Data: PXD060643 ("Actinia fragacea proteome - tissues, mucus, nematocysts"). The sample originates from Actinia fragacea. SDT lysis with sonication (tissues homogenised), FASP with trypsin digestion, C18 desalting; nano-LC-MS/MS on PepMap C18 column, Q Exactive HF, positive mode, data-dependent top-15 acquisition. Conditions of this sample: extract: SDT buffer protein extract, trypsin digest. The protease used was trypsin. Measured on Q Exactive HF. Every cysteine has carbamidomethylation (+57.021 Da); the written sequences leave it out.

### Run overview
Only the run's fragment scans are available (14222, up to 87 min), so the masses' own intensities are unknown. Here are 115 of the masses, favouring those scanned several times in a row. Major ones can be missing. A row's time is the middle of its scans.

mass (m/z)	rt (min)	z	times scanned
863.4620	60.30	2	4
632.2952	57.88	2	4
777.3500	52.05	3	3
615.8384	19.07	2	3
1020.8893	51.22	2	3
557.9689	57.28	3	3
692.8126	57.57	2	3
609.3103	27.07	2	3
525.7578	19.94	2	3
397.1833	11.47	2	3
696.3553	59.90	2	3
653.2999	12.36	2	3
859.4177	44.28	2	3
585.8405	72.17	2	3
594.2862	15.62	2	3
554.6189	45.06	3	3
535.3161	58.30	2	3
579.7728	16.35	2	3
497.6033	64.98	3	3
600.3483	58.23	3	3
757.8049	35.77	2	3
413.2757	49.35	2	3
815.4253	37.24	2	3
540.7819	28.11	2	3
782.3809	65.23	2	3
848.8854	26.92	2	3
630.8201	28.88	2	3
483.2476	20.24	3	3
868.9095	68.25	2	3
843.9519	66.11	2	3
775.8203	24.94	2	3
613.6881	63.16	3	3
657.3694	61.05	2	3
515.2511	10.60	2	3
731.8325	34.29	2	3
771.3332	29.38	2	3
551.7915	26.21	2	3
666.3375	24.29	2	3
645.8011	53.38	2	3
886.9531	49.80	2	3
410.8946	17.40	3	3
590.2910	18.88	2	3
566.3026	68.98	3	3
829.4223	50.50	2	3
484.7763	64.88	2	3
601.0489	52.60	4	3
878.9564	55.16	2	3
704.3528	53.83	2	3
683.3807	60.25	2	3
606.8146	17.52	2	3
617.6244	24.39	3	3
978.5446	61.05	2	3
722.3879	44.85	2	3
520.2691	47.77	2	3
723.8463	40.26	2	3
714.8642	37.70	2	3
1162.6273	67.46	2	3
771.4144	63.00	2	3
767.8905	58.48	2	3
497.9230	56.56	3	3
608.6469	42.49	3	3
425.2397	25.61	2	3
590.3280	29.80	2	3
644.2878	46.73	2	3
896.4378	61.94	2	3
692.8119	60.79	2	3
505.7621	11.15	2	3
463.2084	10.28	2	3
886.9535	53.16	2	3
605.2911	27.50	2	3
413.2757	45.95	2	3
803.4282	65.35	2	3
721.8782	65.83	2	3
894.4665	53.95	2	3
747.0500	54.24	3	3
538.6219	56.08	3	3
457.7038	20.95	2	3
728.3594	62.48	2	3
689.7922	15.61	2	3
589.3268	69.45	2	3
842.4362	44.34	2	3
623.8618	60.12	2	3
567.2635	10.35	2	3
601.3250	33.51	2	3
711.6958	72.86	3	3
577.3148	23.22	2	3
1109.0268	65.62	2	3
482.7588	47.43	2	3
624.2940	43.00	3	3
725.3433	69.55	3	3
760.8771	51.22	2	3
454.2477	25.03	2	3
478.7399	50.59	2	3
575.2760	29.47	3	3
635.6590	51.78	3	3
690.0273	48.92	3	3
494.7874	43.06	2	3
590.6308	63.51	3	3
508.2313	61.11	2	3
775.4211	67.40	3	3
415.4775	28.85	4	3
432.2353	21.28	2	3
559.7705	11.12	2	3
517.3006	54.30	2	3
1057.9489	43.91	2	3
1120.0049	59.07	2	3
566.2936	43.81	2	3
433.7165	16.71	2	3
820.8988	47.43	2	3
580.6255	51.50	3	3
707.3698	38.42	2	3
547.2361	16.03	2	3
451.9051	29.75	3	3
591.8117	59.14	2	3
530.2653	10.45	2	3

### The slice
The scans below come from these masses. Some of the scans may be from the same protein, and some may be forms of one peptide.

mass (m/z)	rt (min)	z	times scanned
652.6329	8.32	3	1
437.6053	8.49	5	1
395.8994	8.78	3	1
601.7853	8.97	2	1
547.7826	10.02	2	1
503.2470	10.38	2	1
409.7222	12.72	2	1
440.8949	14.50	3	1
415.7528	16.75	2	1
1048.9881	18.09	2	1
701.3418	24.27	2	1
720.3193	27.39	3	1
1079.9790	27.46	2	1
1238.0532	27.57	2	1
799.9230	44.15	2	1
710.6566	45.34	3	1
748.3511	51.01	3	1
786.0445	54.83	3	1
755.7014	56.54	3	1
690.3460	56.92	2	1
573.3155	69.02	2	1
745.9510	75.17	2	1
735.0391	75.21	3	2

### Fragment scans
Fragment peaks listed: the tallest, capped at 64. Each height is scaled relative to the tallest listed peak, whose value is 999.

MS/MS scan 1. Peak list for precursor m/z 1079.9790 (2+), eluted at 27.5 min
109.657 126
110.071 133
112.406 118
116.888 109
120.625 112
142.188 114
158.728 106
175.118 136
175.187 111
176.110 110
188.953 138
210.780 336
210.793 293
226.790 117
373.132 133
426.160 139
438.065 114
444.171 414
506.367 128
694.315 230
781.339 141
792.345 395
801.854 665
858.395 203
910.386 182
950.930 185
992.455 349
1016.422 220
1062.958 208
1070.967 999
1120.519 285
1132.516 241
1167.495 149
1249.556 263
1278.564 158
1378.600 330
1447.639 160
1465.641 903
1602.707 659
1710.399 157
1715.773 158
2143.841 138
Peak assignments:
y(1) +R: 175.118
y(7): 792.345
y(9) +TV: 992.455
y(10) +Q: 1120.519
y(11) +E: 1249.556
y(12) +E: 1378.600
y(13) +S: 1465.641
y(14) +H: 1602.707
y(14)++: 801.854
y(15) +L: 1715.773
y(15)++: 858.395
y(17)++ +NA: 950.930
b(3) +EEN: 373.132
b(4) +A: 444.171
b(6) +LH: 694.315
b(7) +S: 781.339
b(8) +E: 910.386
b(10) +EQ: 1167.495
y(13)-H2O: 1447.639
b(4)-H2O: 426.160
parent-H2O++: 1070.967
H immonium: 110.071
Likeliest peptide: EENALHSEEQTVSESENAR
Confidence in the match: confident

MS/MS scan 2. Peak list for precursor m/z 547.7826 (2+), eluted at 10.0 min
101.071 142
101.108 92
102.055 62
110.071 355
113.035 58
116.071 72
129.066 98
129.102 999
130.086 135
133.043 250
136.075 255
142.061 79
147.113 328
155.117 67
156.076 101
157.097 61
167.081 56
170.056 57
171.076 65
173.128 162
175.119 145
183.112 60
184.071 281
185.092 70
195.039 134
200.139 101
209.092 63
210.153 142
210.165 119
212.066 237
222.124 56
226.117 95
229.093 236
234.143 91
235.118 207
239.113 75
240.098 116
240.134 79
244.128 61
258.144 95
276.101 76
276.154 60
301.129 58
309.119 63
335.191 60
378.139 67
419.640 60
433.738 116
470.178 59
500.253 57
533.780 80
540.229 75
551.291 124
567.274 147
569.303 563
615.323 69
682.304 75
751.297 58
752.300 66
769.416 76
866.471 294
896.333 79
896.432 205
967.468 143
Peak assignments:
y(1) +K: 147.113
y(2) +S: 234.143
y(3) +T: 335.191
y(5) +PH: 569.303
y(7) +SI: 769.416
y(8) +P: 866.471
y(8)++: 433.738
b(2) +NN: 229.093
y(1)-H2O: 129.102
y(1)-NH3: 130.086
y(5)-H2O: 551.291
b(2)-NH3: 212.066
b(3)-NH3: 309.119
K immonium: 101.108
H immonium: 110.071
Likeliest peptide: NNPSIPHTSK
Confidence in the match: confident

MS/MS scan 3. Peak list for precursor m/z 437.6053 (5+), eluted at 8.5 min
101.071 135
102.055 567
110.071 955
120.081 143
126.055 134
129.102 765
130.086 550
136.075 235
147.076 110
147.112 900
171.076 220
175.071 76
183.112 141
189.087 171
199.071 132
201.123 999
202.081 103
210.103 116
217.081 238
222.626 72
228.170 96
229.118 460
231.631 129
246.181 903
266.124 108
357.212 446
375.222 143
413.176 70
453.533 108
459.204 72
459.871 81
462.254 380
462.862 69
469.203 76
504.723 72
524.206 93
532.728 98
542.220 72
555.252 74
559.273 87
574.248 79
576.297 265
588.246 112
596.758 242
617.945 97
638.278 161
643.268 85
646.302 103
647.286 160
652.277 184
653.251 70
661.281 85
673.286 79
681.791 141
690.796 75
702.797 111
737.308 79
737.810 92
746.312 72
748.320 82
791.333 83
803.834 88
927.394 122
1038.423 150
Peak assignments:
y(1) +K: 147.112
y(2) +V: 246.181
y(3) +E: 375.222
y(4) +S: 462.254
y(4)++: 231.631
y(5) +N: 576.297
b(2) +VE: 229.118
y(1)-H2O: 129.102
y(1)-NH3: 130.086
y(2)-H2O: 228.170
y(3)-H2O: 357.212
y(4)-H2O++: 222.626
y(5)-NH3: 559.273
y(6)-NH3: 646.302
a(2): 201.123
int(SS-CO): 147.076
int(ST-H2O): 171.076
int(SS): 175.071
int(ST): 189.087
int(ES-H2O): 199.071
int(SN): 202.081
int(ES): 217.081
int(HQ): 266.124
int(SSTH): 413.176
int(THET): 469.203
Q immonium: 101.071
E immonium: 102.055
H immonium: 110.071
F immonium: 120.081
Likeliest peptide: VESSTHETFHHQTSNSEVK
Confidence in the match: probable

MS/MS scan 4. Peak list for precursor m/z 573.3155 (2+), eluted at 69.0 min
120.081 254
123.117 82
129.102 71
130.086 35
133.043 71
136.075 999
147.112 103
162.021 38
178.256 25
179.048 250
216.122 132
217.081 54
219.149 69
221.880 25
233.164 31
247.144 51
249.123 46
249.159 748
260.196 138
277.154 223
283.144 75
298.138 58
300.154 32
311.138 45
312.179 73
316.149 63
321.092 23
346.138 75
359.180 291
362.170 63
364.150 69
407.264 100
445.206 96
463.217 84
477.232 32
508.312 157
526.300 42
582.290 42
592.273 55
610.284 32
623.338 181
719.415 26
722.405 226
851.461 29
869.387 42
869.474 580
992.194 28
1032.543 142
Peak assignments:
y(1) +K: 147.112
y(2) +L: 260.196
y(3) +F: 407.264
y(4) +T: 508.312
y(5) +D: 623.338
y(6) +V: 722.405
y(7) +F: 869.474
y(8) +Y: 1032.543
b(2) +IY: 277.154
y(1)-H2O: 129.102
y(1)-NH3: 130.086
y(7)-H2O: 851.461
a(2): 249.159
int(DT): 217.081
int(FV-CO): 219.149
int(FV): 247.144
int(TF): 249.123
int(YF-CO): 283.144
int(VDT-H2O): 298.138
int(YF): 311.138
int(VDT): 316.149
int(DTF-H2O): 346.138
int(FVD): 362.170
int(DTF): 364.150
int(FVDT): 463.217
int(DTFL): 477.232
F immonium: 120.081
Y immonium: 136.075
Likeliest peptide: IYFVDTFLK
Confidence in the match: confident

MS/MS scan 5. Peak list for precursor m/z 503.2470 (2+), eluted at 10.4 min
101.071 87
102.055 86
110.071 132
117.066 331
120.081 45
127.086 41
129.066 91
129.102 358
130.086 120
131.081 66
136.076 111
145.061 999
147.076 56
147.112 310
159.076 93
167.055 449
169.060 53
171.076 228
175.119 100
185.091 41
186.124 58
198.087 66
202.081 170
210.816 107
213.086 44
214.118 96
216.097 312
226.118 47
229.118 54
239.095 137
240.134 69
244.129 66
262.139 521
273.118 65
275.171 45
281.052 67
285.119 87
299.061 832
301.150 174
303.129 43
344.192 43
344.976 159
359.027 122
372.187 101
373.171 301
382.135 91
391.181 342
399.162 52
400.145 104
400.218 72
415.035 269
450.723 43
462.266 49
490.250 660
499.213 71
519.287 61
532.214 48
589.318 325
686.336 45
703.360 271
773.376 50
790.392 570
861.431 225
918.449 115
Peak assignments:
y(1) +K: 147.112
y(2) +D: 262.139
y(3) +E: 391.181
y(4) +V: 490.250
y(1)-H2O: 129.102
y(1)-NH3: 130.086
y(2)-H2O: 244.129
y(3)-H2O: 373.171
b(2)-H2O: 240.134
b(5)-NH3: 499.213
int(NSV): 301.150
E immonium: 102.055
Likeliest peptide: KEGNSVEDK
Confidence in the match: likely

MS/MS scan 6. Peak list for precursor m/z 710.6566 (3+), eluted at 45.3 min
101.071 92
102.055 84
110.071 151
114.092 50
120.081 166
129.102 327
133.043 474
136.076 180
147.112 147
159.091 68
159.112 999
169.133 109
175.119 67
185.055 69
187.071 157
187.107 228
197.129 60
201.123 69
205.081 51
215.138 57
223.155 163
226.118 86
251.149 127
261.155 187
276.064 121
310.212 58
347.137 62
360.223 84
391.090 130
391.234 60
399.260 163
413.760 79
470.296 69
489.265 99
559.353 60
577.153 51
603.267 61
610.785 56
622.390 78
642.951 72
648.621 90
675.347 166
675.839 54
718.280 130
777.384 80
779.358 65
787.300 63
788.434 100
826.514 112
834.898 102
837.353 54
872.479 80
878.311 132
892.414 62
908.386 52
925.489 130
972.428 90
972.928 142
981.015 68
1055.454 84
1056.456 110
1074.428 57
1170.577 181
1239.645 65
Peak assignments:
y(1) +K: 147.112
y(2) +N: 261.155
y(3) +V: 360.223
y(4) +E: 489.265
y(5) +W: 675.347
y(6) +L: 788.434
y(7) +H: 925.489
y(10) +NSI: 1239.645
y(13)++ +GEQ: 777.384
y(14)++ +D: 834.898
y(15)++ +D: 892.414
y(16)++ +C: 972.428
y(16)+++: 648.621
b(2) +SV: 187.107
b(3) +C: 347.137
y(1)-H2O: 129.102
y(11)-NH3++: 675.839
a(2): 159.112
int(CDD): 391.090
Q immonium: 101.071
E immonium: 102.055
H immonium: 110.071
C(cam) immonium: 133.043
W immonium: 159.091
y(16)++ iso1: 972.928
Likeliest peptide: SVCDDGEQNSIHLWEVNK
Confidence in the match: confident

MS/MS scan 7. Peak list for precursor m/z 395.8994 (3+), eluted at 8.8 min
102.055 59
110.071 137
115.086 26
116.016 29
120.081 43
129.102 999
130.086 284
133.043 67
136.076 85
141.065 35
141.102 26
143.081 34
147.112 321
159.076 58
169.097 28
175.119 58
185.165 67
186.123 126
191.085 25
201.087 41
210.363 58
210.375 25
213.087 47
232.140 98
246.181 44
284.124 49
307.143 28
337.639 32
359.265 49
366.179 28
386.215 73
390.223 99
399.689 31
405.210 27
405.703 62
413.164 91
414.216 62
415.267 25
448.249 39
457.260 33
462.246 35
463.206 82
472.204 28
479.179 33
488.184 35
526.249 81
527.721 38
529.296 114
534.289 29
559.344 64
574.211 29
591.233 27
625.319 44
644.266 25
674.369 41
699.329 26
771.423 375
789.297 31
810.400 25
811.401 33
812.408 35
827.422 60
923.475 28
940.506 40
Peak assignments:
y(1) +K: 147.112
y(2) +V: 246.181
y(3) +L: 359.265
y(5) +AE: 559.344
y(6) +D: 674.369
y(7) +P: 771.423
y(7)++: 386.215
y(10)++ +TGK: 529.296
b(4): 415.267
b(8): 827.422
b(8)++: 414.216
b(9) +L: 940.506
y(1)-H2O: 129.102
y(1)-NH3: 130.086
b(8)-NH3: 810.400
b(8)-H2O++: 405.210
b(8)-NH3++: 405.703
b(9)-NH3: 923.475
b(9)-NH3++: 462.246
parent-NH3+++: 390.223
int(PDA): 284.124
int(PDAE): 413.164
int(PDAEL): 526.249
int(PDAELV): 625.319
E immonium: 102.055
Likeliest peptide: KTGKPDAELVK
Confidence in the match: confident

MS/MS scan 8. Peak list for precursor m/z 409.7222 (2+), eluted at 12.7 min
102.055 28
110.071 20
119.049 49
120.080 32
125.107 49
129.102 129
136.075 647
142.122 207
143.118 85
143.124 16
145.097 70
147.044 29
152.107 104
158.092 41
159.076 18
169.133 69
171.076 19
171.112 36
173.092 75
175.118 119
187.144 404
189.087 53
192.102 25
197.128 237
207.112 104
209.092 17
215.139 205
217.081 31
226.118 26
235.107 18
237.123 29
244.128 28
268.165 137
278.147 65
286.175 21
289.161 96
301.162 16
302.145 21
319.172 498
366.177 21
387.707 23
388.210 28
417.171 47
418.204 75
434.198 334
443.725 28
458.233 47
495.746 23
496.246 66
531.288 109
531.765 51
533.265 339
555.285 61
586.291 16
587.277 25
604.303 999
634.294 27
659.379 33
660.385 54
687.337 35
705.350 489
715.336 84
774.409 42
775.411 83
Peak assignments:
y(1) +R: 175.118
y(3) +GS: 319.172
y(4) +D: 434.198
y(5) +V: 533.265
y(6) +A: 604.303
y(7) +T: 705.350
b(2) +LT: 215.139
b(3) +A: 286.175
y(1)-NH3: 158.092
y(3)-H2O: 301.162
y(3)-NH3: 302.145
y(4)-NH3: 417.171
y(4)-NH3++: 209.092
y(6)-H2O: 586.291
y(6)-NH3: 587.277
y(7)-H2O: 687.337
b(2)-H2O: 197.128
b(3)-H2O: 268.165
a(2): 187.144
int(AV-CO): 143.118
int(TA-CO): 145.097
int(AV): 171.112
int(TA): 173.092
Likeliest peptide: LTAVDGSR
Confidence in the match: confident

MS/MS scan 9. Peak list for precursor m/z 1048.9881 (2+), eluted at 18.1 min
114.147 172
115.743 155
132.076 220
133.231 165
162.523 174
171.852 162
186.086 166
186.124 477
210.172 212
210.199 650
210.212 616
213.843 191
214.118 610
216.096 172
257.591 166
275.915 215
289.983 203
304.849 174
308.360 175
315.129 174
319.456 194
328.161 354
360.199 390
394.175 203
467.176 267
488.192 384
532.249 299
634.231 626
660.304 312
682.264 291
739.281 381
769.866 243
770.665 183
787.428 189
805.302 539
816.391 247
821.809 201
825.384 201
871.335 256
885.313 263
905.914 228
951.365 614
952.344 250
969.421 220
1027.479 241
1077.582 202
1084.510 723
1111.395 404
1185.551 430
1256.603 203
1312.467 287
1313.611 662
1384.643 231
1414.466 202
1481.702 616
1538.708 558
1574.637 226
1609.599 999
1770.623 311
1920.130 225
Peak assignments:
y(3) +QGR: 360.199
y(5) +GD: 532.249
y(6) +Q: 660.304
y(8) +GV: 816.391
y(10) +PN: 1027.479
y(11) +G: 1084.510
y(12) +T: 1185.551
y(13) +A: 1256.603
y(14) +G: 1313.611
y(15) +A: 1384.643
y(16) +P: 1481.702
y(17) +G: 1538.708
y(17)++: 769.866
y(20)++ +GSQ: 905.914
b(2) +GQ: 186.086
y(18)-NH3++: 825.384
Likeliest peptide: GQTGSQGPAGATGPNGVQGDQGR
Confidence in the match: confident

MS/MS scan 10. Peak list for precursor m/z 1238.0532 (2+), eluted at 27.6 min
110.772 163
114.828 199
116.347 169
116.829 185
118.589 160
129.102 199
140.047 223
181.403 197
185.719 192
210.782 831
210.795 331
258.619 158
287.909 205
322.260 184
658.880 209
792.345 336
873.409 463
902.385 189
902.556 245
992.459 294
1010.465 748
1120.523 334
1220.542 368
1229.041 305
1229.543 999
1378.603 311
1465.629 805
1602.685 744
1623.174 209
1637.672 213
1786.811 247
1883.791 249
Compared with scan 1, the neutral mass is about 316.15 Da heavier. Recurring here: scan 1's y(7), y(9), y(10), y(12), y(13) and y(14). Moved by the same mass: scan 1's b(6) to 1010.465 (b(9) here).
Peak assignments:
y(7): 792.345
y(9) +TV: 992.459
y(10) +Q: 1120.523
y(12) +EE: 1378.603
y(13) +S: 1465.629
y(14) +H: 1602.685
y(16) +AL: 1786.811
b(8): 873.409
b(9) +H: 1010.465
parent-H2O++: 1229.041
parent-NH3++: 1229.543
Likeliest peptide: GMKEENALHSEEQTVSESENAR
Confidence in the match: probable

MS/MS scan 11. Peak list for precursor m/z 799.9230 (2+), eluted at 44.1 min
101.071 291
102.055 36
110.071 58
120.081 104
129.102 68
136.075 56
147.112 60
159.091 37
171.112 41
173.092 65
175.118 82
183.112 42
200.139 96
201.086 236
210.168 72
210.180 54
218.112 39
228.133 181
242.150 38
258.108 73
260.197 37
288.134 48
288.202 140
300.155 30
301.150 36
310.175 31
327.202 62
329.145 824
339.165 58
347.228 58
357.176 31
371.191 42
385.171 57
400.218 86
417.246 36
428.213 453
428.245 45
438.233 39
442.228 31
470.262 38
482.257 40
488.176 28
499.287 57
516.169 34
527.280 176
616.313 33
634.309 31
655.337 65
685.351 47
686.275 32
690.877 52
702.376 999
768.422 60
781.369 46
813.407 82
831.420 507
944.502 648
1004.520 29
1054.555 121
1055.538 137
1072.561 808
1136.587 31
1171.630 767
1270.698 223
Peak assignments:
y(1) +R: 175.118
y(2) +L: 288.202
y(3) +E: 417.246
y(6) +PST: 702.376
y(7) +E: 831.420
y(8) +L: 944.502
y(9) +Q: 1072.561
y(10) +V: 1171.630
y(11) +V: 1270.698
b(2) +AE: 201.086
b(3) +Q: 329.145
b(4) +V: 428.213
b(5) +V: 527.280
b(6) +Q: 655.337
b(7) +L: 768.422
y(3)-NH3: 400.218
y(6)-NH3: 685.351
y(7)-H2O: 813.407
y(9)-H2O: 1054.555
y(9)-NH3: 1055.538
y(12)-H2O++: 690.877
a(2): 173.092
a(3): 301.150
a(5): 499.287
int(QV-CO): 200.139
int(QV): 228.133
int(QL): 242.150
int(EQ): 258.108
int(QVV): 327.202
int(EQV-H2O): 339.165
int(EQV): 357.176
int(QLE): 371.191
int(VQLE): 470.262
Q immonium: 101.071
E immonium: 102.055
Likeliest peptide: AEQVVQLEPSTELR
Confidence in the match: confident

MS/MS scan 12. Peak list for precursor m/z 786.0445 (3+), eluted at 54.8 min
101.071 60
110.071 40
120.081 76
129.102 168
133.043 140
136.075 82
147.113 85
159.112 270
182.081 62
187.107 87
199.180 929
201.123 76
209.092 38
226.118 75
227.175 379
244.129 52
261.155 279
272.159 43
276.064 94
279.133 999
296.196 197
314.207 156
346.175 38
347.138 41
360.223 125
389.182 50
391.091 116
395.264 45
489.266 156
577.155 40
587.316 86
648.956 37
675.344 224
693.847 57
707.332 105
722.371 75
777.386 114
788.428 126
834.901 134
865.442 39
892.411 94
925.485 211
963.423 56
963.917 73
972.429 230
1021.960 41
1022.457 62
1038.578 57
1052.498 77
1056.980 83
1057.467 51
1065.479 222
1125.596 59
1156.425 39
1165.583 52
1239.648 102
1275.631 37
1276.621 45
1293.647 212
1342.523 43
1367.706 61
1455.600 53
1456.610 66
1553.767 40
Compared with scan 6, the neutral mass is about 226.16 Da heavier. Shared peaks include scan 6's y(5), y(6), y(7), y(10), y(13)++, y(14)++, y(15)++ and y(16)++.
Peak assignments:
y(1) +K: 147.113
y(2) +N: 261.155
y(3) +V: 360.223
y(4) +E: 489.266
y(5) +W: 675.344
y(6) +L: 788.428
y(7) +H: 925.485
y(8) +I: 1038.578
y(9) +S: 1125.596
y(10) +N: 1239.648
y(11) +Q: 1367.706
y(13) +GE: 1553.767
y(13)++: 777.386
y(14)++ +D: 834.901
y(15)++ +D: 892.411
y(16)++ +C: 972.429
y(17)++ +V: 1021.960
y(18)++ +S: 1065.479
b(2) +II: 227.175
b(3) +S: 314.207
y(1)-H2O: 129.102
y(2)-NH3: 244.129
y(16)-H2O++: 963.423
y(16)-NH3++: 963.917
b(3)-H2O: 296.196
b(4)-H2O: 395.264
a(2): 199.180
int(SV-CO): 159.112
int(SV): 187.107
int(IS): 201.123
int(CD): 276.064
int(SVC): 347.138
int(CDD): 391.091
Q immonium: 101.071
H immonium: 110.071
C(cam) immonium: 133.043
y(17)++ iso1: 1022.457
Likeliest peptide: IISVCDDGEQNSIHLWEVNK
Confidence in the match: confident

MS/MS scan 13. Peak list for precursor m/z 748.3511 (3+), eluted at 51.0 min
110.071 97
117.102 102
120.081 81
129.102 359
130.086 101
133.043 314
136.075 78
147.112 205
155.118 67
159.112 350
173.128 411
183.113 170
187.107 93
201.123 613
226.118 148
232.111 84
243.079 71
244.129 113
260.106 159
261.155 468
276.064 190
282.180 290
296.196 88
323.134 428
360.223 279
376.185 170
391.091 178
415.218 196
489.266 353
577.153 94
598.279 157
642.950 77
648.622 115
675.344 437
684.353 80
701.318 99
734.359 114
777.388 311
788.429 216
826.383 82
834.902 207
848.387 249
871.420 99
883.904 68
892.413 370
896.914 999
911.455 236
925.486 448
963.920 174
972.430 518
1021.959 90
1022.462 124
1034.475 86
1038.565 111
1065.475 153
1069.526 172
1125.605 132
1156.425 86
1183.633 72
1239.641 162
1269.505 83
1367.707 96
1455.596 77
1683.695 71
Against scan 12, the neutral mass is about 113.08 Da lighter. Recurring here: that scan's y(10), y(11), y(13)++, y(14)++, y(15)++, y(16)++, y(17)++ and y(18)++. Moved by the same mass: that scan's b(3) to 201.123 (b(2) here).
Peak assignments:
y(1) +K: 147.112
y(2) +N: 261.155
y(3) +V: 360.223
y(4) +E: 489.266
y(5) +W: 675.344
y(6) +L: 788.429
y(7) +H: 925.486
y(8) +I: 1038.565
y(9) +S: 1125.605
y(10) +N: 1239.641
y(11) +Q: 1367.707
y(11)++: 684.353
y(13)++ +GE: 777.388
y(14)++ +D: 834.902
y(15)++ +D: 892.413
y(16)++ +C: 972.430
y(16)+++: 648.622
y(17)++ +V: 1021.959
y(18)++ +S: 1065.475
b(2) +IS: 201.123
y(1)-H2O: 129.102
y(1)-NH3: 130.086
y(2)-NH3: 244.129
y(14)-NH3++: 826.383
y(15)-NH3++: 883.904
y(16)-NH3++: 963.920
b(2)-H2O: 183.113
b(3)-H2O: 282.180
a(2): 173.128
int(SV-CO): 159.112
int(SV): 187.107
int(VC-CO): 232.111
int(VC): 260.106
int(CD): 276.064
int(CDD): 391.091
H immonium: 110.071
C(cam) immonium: 133.043
y(17)++ iso1: 1022.462
Likeliest peptide: ISVCDDGEQNSIHLWEVNK
Confidence in the match: confident

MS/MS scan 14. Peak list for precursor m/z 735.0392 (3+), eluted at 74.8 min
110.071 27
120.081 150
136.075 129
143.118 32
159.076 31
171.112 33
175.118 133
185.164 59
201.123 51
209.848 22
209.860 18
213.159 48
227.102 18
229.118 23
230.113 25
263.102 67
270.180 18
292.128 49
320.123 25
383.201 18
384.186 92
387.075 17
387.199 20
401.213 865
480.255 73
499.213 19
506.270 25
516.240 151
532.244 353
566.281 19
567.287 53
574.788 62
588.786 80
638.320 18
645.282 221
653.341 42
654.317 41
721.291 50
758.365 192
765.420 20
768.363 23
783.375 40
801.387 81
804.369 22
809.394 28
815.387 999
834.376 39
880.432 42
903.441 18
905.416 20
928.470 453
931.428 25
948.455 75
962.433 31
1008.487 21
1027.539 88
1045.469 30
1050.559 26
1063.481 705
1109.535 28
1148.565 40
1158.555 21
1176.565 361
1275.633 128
Peak assignments:
y(1) +R: 175.118
y(3) +PE: 401.213
y(4) +D: 516.240
y(5) +E: 645.282
y(6) +I: 758.365
y(7) +G: 815.387
y(8) +L: 928.470
y(9) +V: 1027.539
b(2) +TG: 159.076
b(3) +A: 230.113
b(5) +IH: 480.255
b(6) +S: 567.287
b(7) +S: 654.317
b(8) +F: 801.387
b(9) +F: 948.455
b(10) +D: 1063.481
b(10)++: 532.244
b(11) +I: 1176.565
b(11)++: 588.786
b(12) +V: 1275.633
b(12)++: 638.320
y(3)-H2O: 383.201
y(3)-NH3: 384.186
y(4)-NH3: 499.213
b(8)-H2O: 783.375
b(10)-H2O: 1045.469
b(11)-H2O: 1158.555
a(11): 1148.565
int(LG-CO): 143.118
int(LG): 171.112
int(IV-CO): 185.164
int(DI-CO): 201.123
int(IV): 213.159
int(PE): 227.102
int(DI): 229.118
int(FD): 263.102
int(VLG): 270.180
H immonium: 110.071
F immonium: 120.081
Likeliest peptide: TGAIHSSFFDIVLGIEDPER
Confidence in the match: confident

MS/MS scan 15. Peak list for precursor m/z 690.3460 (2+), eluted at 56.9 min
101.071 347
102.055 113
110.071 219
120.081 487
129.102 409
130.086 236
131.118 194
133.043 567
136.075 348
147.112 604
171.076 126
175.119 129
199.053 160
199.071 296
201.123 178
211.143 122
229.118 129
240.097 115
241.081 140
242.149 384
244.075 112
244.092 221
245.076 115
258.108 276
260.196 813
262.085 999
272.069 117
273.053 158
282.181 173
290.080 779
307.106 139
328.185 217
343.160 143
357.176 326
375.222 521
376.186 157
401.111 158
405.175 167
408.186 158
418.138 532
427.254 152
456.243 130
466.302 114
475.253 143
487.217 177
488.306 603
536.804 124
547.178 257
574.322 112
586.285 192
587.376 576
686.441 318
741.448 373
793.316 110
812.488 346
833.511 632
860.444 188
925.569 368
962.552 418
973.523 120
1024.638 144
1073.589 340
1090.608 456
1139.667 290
Peak assignments:
y(1) +K: 147.112
y(2) +L: 260.196
y(3) +D: 375.222
y(4) +I: 488.306
y(5) +V: 587.376
y(6) +V: 686.441
y(7) +F: 833.511
y(8) +E: 962.552
y(9) +Q: 1090.608
b(2) +CE: 290.080
b(3) +Q: 418.138
b(4) +E: 547.178
b(6) +FV: 793.316
y(1)-H2O: 129.102
y(1)-NH3: 130.086
y(9)-NH3: 1073.589
y(9)-H2O++: 536.804
b(2)-H2O: 272.069
b(3)-NH3: 401.111
a(1): 133.043
a(2): 262.085
int(ID-CO): 201.123
int(ID): 229.118
int(EQ-H2O): 240.097
int(EQ): 258.108
int(VID): 328.185
int(EFV): 376.186
int(QEF): 405.175
int(VVID): 427.254
int(EFVV): 475.253
Q immonium: 101.071
E immonium: 102.055
F immonium: 120.081
Likeliest peptide: CEQEFVVIDLK
Confidence in the match: confident

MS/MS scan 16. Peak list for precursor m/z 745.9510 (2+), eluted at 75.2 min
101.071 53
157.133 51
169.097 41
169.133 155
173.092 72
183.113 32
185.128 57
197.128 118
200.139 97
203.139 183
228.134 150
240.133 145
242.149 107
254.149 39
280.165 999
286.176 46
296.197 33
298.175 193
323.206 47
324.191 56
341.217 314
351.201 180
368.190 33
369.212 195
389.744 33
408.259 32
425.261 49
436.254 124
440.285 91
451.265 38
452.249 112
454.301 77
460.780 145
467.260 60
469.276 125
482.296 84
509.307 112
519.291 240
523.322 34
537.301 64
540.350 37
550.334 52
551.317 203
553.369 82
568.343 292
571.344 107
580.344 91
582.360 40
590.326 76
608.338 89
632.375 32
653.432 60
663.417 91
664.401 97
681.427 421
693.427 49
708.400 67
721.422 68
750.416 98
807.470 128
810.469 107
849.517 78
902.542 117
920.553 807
Peak assignments:
y(2) +LA: 203.139
y(6): 571.344
y(9) +PAA: 810.469
b(2) +QV: 228.134
b(3) +L: 341.217
b(4) +Q: 469.276
b(5) +V: 568.343
b(6) +I: 681.427
b(8) +PA: 849.517
b(9) +A: 920.553
y(2)-H2O: 185.128
b(3)-H2O: 323.206
b(3)-NH3: 324.191
b(4)-H2O: 451.265
b(4)-NH3: 452.249
b(5)-H2O: 550.334
b(5)-NH3: 551.317
b(6)-H2O: 663.417
b(6)-NH3: 664.401
b(9)-H2O: 902.542
a(1): 101.071
a(2): 200.139
a(5): 540.350
a(6): 653.432
int(PA): 169.097
int(PV-CO): 169.133
int(TA): 173.092
int(PV): 197.128
int(PAA): 240.133
int(LQ): 242.149
int(PVT-H2O): 280.165
int(TAL): 286.176
int(PVT): 298.175
int(APVT): 369.212
int(PAAPV): 436.254
int(VLQV): 440.285
int(LQVI): 454.301
int(PVTAL): 482.296
int(PAAPVT): 537.301
Likeliest peptide: QVLQVIPAAPVTALA
Confidence in the match: confident

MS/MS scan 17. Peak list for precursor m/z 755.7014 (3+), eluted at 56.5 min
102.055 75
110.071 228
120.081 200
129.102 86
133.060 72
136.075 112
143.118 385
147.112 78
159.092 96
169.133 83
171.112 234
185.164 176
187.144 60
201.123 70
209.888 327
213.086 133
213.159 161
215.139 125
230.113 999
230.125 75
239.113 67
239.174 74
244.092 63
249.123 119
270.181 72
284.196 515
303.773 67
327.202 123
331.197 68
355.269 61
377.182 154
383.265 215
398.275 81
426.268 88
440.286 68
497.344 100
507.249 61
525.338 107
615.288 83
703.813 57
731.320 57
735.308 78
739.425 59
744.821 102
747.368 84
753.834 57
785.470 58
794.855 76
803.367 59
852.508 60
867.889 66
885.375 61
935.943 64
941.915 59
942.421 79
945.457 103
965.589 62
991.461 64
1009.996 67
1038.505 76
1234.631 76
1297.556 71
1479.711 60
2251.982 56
Peak assignments:
y(1) +N: 133.060
y(2) +P: 230.113
y(3) +F: 377.182
y(5) +HT: 615.288
y(12)++: 735.308
y(14)++ +WN: 885.375
y(15)++ +L: 941.915
b(2) +GL: 171.112
b(3) +I: 284.196
b(4) +V: 383.265
y(2)-NH3: 213.086
a(2): 143.118
a(4): 355.269
int(IV-CO): 185.164
int(IV): 213.159
int(HT): 239.113
int(TF): 249.123
E immonium: 102.055
H immonium: 110.071
F immonium: 120.081
W immonium: 159.092
y(15)++ iso1: 942.421
Likeliest peptide: GLIVLWNHESCNVQHTFPN
Confidence in the match: confident

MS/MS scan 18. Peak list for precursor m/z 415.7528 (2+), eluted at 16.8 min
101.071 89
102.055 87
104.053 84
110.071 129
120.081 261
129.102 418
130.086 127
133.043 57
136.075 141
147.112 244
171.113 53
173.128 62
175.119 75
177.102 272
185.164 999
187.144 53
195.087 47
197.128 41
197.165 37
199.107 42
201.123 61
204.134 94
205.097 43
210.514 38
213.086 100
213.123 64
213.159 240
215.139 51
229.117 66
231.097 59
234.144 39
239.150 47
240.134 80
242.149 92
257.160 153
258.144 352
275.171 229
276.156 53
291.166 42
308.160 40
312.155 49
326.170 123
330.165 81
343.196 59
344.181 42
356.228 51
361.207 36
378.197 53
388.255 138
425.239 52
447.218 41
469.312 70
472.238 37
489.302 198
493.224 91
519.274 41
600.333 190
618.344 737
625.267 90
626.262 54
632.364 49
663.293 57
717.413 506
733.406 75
Peak assignments:
y(1) +K: 147.112
y(2) +Q: 275.171
y(3) +L: 388.255
y(4) +T: 489.302
y(5) +E: 618.344
y(6) +V: 717.413
b(2) +IV: 213.159
y(1)-H2O: 129.102
y(1)-NH3: 130.086
y(2)-H2O: 257.160
y(2)-NH3: 258.144
y(5)-H2O: 600.333
b(4)-H2O: 425.239
a(2): 185.164
int(TL-CO): 187.144
int(TL-H2O): 197.128
int(VE-CO): 201.123
int(ET-H2O): 213.086
int(TL): 215.139
int(VE): 229.117
int(ET): 231.097
int(LQ): 242.149
int(VET-H2O): 312.155
int(ETL-H2O): 326.170
int(VET): 330.165
int(TLQ): 343.196
int(ETL): 344.181
int(ETLQ): 472.238
Q immonium: 101.071
E immonium: 102.055
Likeliest peptide: IVETLQK
Confidence in the match: probable

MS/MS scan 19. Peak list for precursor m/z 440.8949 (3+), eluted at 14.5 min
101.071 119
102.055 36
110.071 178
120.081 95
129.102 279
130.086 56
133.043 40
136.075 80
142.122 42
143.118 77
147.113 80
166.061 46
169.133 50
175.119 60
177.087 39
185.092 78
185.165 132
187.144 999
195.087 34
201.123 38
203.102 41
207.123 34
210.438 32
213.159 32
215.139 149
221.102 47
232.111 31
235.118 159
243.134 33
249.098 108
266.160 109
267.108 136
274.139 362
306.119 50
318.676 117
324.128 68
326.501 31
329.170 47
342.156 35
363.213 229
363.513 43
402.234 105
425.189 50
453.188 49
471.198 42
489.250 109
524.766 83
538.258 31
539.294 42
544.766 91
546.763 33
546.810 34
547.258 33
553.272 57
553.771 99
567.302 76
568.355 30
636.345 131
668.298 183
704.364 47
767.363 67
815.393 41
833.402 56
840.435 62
Peak assignments:
y(2) +SA: 177.087
y(3) +P: 274.139
y(4) +K: 402.234
y(5) +H: 539.294
y(6) +P: 636.345
y(6)++: 318.676
y(8) +GF: 840.435
y(9)++ +H: 489.250
y(9)+++: 326.501
y(10)++ +E: 553.771
b(2) +TI: 215.139
b(5) +EHG: 538.258
y(10)-H2O++: 544.766
a(2): 187.144
int(PS): 185.092
int(HG): 195.087
int(PH-CO): 207.123
int(PH): 235.118
int(IE): 243.134
int(EH-H2O): 249.098
int(HK): 266.160
int(EH): 267.108
int(EHG-H2O): 306.119
int(EHG): 324.128
int(HGF): 342.156
int(PHK): 363.213
int(EHGF): 471.198
E immonium: 102.055
H immonium: 110.071
F immonium: 120.081
Likeliest peptide: TIEHGFPHKPSA
Confidence in the match: confident

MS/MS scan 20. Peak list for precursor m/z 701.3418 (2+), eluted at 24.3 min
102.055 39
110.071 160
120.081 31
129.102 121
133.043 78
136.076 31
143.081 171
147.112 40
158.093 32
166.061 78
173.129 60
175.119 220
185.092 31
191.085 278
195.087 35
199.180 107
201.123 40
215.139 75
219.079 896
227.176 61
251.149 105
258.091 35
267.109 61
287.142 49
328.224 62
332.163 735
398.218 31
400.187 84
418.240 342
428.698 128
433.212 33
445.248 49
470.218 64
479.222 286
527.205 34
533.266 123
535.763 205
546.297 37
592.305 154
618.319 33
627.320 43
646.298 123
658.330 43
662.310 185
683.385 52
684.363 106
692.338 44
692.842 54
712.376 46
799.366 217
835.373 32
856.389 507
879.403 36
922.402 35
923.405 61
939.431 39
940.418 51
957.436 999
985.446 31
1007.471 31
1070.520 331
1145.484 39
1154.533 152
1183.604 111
Peak assignments:
y(1) +R: 175.119
y(4) +GSV: 418.240
y(5) +D: 533.266
y(6) +E: 662.310
y(7) +H: 799.366
y(7)++: 400.187
y(8) +G: 856.389
y(8)++: 428.698
y(9) +T: 957.436
y(9)++: 479.222
y(10) +I: 1070.520
y(10)++: 535.763
y(11) +L: 1183.604
y(11)++: 592.305
b(2) +SM: 219.079
b(3) +L: 332.163
b(4) +I: 445.248
b(5) +T: 546.297
y(1)-NH3: 158.093
y(9)-H2O: 939.431
y(9)-NH3: 940.418
y(9)-H2O++: 470.218
a(2): 191.085
parent-H2O++: 692.338
int(GH): 195.087
int(LI-CO): 199.180
int(IT): 215.139
int(LI): 227.176
int(HE): 267.109
int(LIT): 328.224
E immonium: 102.055
H immonium: 110.071
parent-H2O++ iso1: 692.842
Likeliest peptide: SMLITGHEDGSVR
Confidence in the match: confident

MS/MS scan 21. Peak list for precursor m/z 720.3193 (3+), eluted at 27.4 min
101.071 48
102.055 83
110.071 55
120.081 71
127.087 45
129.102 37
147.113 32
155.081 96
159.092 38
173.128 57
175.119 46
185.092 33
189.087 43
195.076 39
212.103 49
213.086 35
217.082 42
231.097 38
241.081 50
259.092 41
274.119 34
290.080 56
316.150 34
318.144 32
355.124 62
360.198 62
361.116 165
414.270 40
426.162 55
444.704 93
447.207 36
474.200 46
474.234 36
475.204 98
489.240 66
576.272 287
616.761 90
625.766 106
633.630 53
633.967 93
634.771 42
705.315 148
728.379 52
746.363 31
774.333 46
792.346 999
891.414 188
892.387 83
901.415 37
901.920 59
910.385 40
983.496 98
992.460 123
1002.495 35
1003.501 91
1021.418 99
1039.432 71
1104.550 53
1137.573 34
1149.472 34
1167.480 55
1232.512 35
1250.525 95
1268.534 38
Same neutral mass as scan 1, at another charge and at about the same time. The peaks in common include that scan's b(8), b(10), y(1), y(7) and y(9).
Peak assignments:
y(1) +R: 175.119
y(3) +NA: 360.198
y(4) +E: 489.240
y(5) +S: 576.272
y(6) +E: 705.315
y(7) +S: 792.346
y(8) +V: 891.414
y(9) +T: 992.460
b(2) +EE: 259.092
b(8): 910.385
b(9) +E: 1039.432
b(10) +Q: 1167.480
b(11) +T: 1268.534
b(11)++: 634.771
y(7)-H2O: 774.333
b(2)-H2O: 241.081
b(3)-H2O: 355.124
b(4)-H2O: 426.162
b(9)-H2O: 1021.418
b(10)-H2O: 1149.472
b(11)-H2O: 1250.525
b(11)-H2O++: 625.766
a(1): 102.055
a(2): 231.097
int(SE-CO): 189.087
int(SE): 217.082
int(VSE): 316.150
Q immonium: 101.071
H immonium: 110.071
Likeliest peptide: EENALHSEEQTVSESENAR
Confidence in the match: confident

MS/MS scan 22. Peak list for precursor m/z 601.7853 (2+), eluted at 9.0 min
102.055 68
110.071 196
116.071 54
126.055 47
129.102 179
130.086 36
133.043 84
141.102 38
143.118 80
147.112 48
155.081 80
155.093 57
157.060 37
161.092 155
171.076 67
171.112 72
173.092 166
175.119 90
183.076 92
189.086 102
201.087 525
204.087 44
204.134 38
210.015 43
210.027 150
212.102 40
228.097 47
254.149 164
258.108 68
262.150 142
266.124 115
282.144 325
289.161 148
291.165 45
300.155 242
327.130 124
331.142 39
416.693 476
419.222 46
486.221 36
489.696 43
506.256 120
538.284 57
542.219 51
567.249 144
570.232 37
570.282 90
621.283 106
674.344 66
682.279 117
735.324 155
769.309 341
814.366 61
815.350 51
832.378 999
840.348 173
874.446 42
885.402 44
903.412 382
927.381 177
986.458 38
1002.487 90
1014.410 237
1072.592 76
Peak assignments:
y(1) +K: 147.112
y(2) +G: 204.134
y(3) +S: 291.165
y(4) +Q: 419.222
y(5) +S: 506.256
y(6) +D: 621.283
y(7) +N: 735.324
y(8) +P: 832.378
y(8)++: 416.693
y(9) +A: 903.412
y(10) +V: 1002.487
b(2) +EA: 201.087
b(3) +V: 300.155
y(1)-H2O: 129.102
y(1)-NH3: 130.086
y(8)-H2O: 814.366
y(8)-NH3: 815.350
y(9)-H2O: 885.402
b(2)-H2O: 183.076
b(3)-H2O: 282.144
a(1): 102.055
a(2): 173.092
int(AV-CO): 143.118
int(AV): 171.112
int(PN): 212.102
int(PND): 327.130
int(PNDSQ): 542.219
Likeliest peptide: EAVAPNDSQSGK
Confidence in the match: confident

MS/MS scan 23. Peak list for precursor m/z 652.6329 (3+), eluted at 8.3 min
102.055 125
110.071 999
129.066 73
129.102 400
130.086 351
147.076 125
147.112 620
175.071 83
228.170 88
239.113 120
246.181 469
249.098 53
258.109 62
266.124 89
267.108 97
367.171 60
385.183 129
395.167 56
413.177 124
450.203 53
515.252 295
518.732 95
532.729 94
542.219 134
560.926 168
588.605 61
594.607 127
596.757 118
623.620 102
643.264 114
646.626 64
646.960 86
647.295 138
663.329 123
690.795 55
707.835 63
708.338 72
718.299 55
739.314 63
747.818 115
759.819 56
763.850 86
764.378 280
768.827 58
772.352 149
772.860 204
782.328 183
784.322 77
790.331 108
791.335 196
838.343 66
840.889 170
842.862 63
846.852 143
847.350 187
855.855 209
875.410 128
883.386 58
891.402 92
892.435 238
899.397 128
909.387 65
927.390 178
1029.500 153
Peak assignments:
y(1) +K: 147.112
y(2) +V: 246.181
y(6): 663.329
y(7) +T: 764.378
y(8) +Q: 892.435
y(9) +H: 1029.500
y(9)++: 515.252
y(12)++ +TFH: 707.835
y(13)++ +E: 772.352
y(14)++ +H: 840.889
y(14)+++: 560.926
y(15)++ +T: 891.402
y(15)+++: 594.607
y(16)+++ +S: 623.620
b(2) +SS: 175.071
b(4) +TH: 413.177
b(5) +E: 542.219
b(6) +T: 643.264
b(7) +F: 790.331
b(8) +H: 927.390
b(9)++ +H: 532.729
b(10)++ +Q: 596.757
b(12)++ +TS: 690.795
b(13)++ +N: 747.818
b(14)++ +S: 791.335
b(15)++ +E: 855.855
y(1)-H2O: 129.102
y(1)-NH3: 130.086
y(2)-H2O: 228.170
y(8)-NH3: 875.410
y(13)-NH3++: 763.850
b(3)-H2O: 258.109
b(4)-H2O: 395.167
b(8)-H2O: 909.387
b(13)-NH3++: 739.314
b(14)-H2O++: 782.328
b(15)-H2O++: 846.852
b(15)-NH3++: 847.350
a(2): 147.076
a(4): 385.183
a(8): 899.397
parent-H2O+++: 646.626
parent-NH3+++: 646.960
int(TH): 239.113
int(HE-H2O): 249.098
int(HQ): 266.124
int(HE): 267.108
int(HQT): 367.171
E immonium: 102.055
H immonium: 110.071
parent-NH3+++ iso1: 647.295
y(12)++ iso1: 708.338
y(13)++ iso1: 772.860
Likeliest peptide: SSTHETFHHQTSNSEVK
Confidence in the match: confident

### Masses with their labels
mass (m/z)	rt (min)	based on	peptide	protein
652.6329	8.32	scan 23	SSTHETFHHQTSNSEVK	Lethal(2) giant larvae protein homolog 1-like isoform X1 (A0A6P8I5D4)
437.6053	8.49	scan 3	VESSTHETFHHQTSNSEVK	Lethal(2) giant larvae protein homolog 1-like isoform X1 (A0A6P8I5D4)
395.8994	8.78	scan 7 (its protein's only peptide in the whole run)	KTGKPDAELVK	Uncharacterized protein ZK1073.1-like (A0A6P8IKT5) (rests on one peptide)
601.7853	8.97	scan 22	EAVAPNDSQSGK	Ankyrin repeat domain-containing protein 36B-like (A0A6P8IFX8)
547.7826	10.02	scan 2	NNPSIPHTSK	Aminopeptidase NAALADL1 (A0A6P8I5P1)
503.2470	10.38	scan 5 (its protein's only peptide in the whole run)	KEGNSVEDK (uncertain)	Uncharacterized protein LOC116295060 (A0A6P8HT72), if the peptide is right (rests on one peptide)
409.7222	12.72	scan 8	LTAVDGSR	Lethal(2) giant larvae protein homolog 1-like isoform X1 (A0A6P8I5D4)
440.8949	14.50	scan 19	TIEHGFPHKPSA	Lethal(2) giant larvae protein homolog 1-like isoform X1 (A0A6P8I5D4)
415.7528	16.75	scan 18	IVETLQK	Ornithine aminotransferase (A0A6P8IRH7)
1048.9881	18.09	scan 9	GQTGSQGPAGATGPNGVQGDQGR	Collagen alpha-1(I) chain-like (A0A6P8HUN6)
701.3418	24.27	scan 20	SMLITGHEDGSVR	Lethal(2) giant larvae protein homolog 1-like isoform X1 (A0A6P8I5D4)
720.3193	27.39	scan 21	EENALHSEEQTVSESENAR	Lethal(2) giant larvae protein homolog 1-like isoform X1 (A0A6P8I5D4)
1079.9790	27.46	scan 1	EENALHSEEQTVSESENAR	Lethal(2) giant larvae protein homolog 1-like isoform X1 (A0A6P8I5D4)
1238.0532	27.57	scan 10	GMKEENALHSEEQTVSESENAR	Lethal(2) giant larvae protein homolog 1-like isoform X1 (A0A6P8I5D4)
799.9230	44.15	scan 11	AEQVVQLEPSTELR	Vesicle-associated membrane protein-associated protein B-like (A0A6P8HL52)
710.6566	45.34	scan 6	SVCDDGEQNSIHLWEVNK	Lethal(2) giant larvae protein homolog 1-like isoform X1 (A0A6P8I5D4)
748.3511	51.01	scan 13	ISVCDDGEQNSIHLWEVNK	Lethal(2) giant larvae protein homolog 1-like isoform X1 (A0A6P8I5D4)
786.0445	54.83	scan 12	IISVCDDGEQNSIHLWEVNK	Lethal(2) giant larvae protein homolog 1-like isoform X1 (A0A6P8I5D4)
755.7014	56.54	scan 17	GLIVLWNHESCNVQHTFPN	Lethal(2) giant larvae protein homolog 1-like isoform X1 (A0A6P8I5D4)
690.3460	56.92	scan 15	CEQEFVVIDLK	Lethal(2) giant larvae protein homolog 1-like isoform X1 (A0A6P8I5D4)
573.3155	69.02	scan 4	IYFVDTFLK	Lethal(2) giant larvae protein homolog 1-like isoform X1 (A0A6P8I5D4)
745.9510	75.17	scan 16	QVLQVIPAAPVTALA	Lethal(2) giant larvae protein homolog 1-like isoform X1 (A0A6P8I5D4)
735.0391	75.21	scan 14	TGAIHSSFFDIVLGIEDPER	Mammalian ependymin-related protein 1-like (A0A6P8I695)

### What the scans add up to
- Scans 1, 3, 4, 6, 8, 10, 12, 13, 15, 16, 17, 19, 20, 21 and 23: 14 peptides of Lethal(2) giant larvae protein homolog 1-like isoform X1 (LOC116296285, A0A6P8I5D4, Actinia tenebrosa). These scans cover residues 31-42, 93-112, 210-228, 347-357, 429-441, 575-589, 704-712, 820-827 and 1055-1095 of its 1192 residues.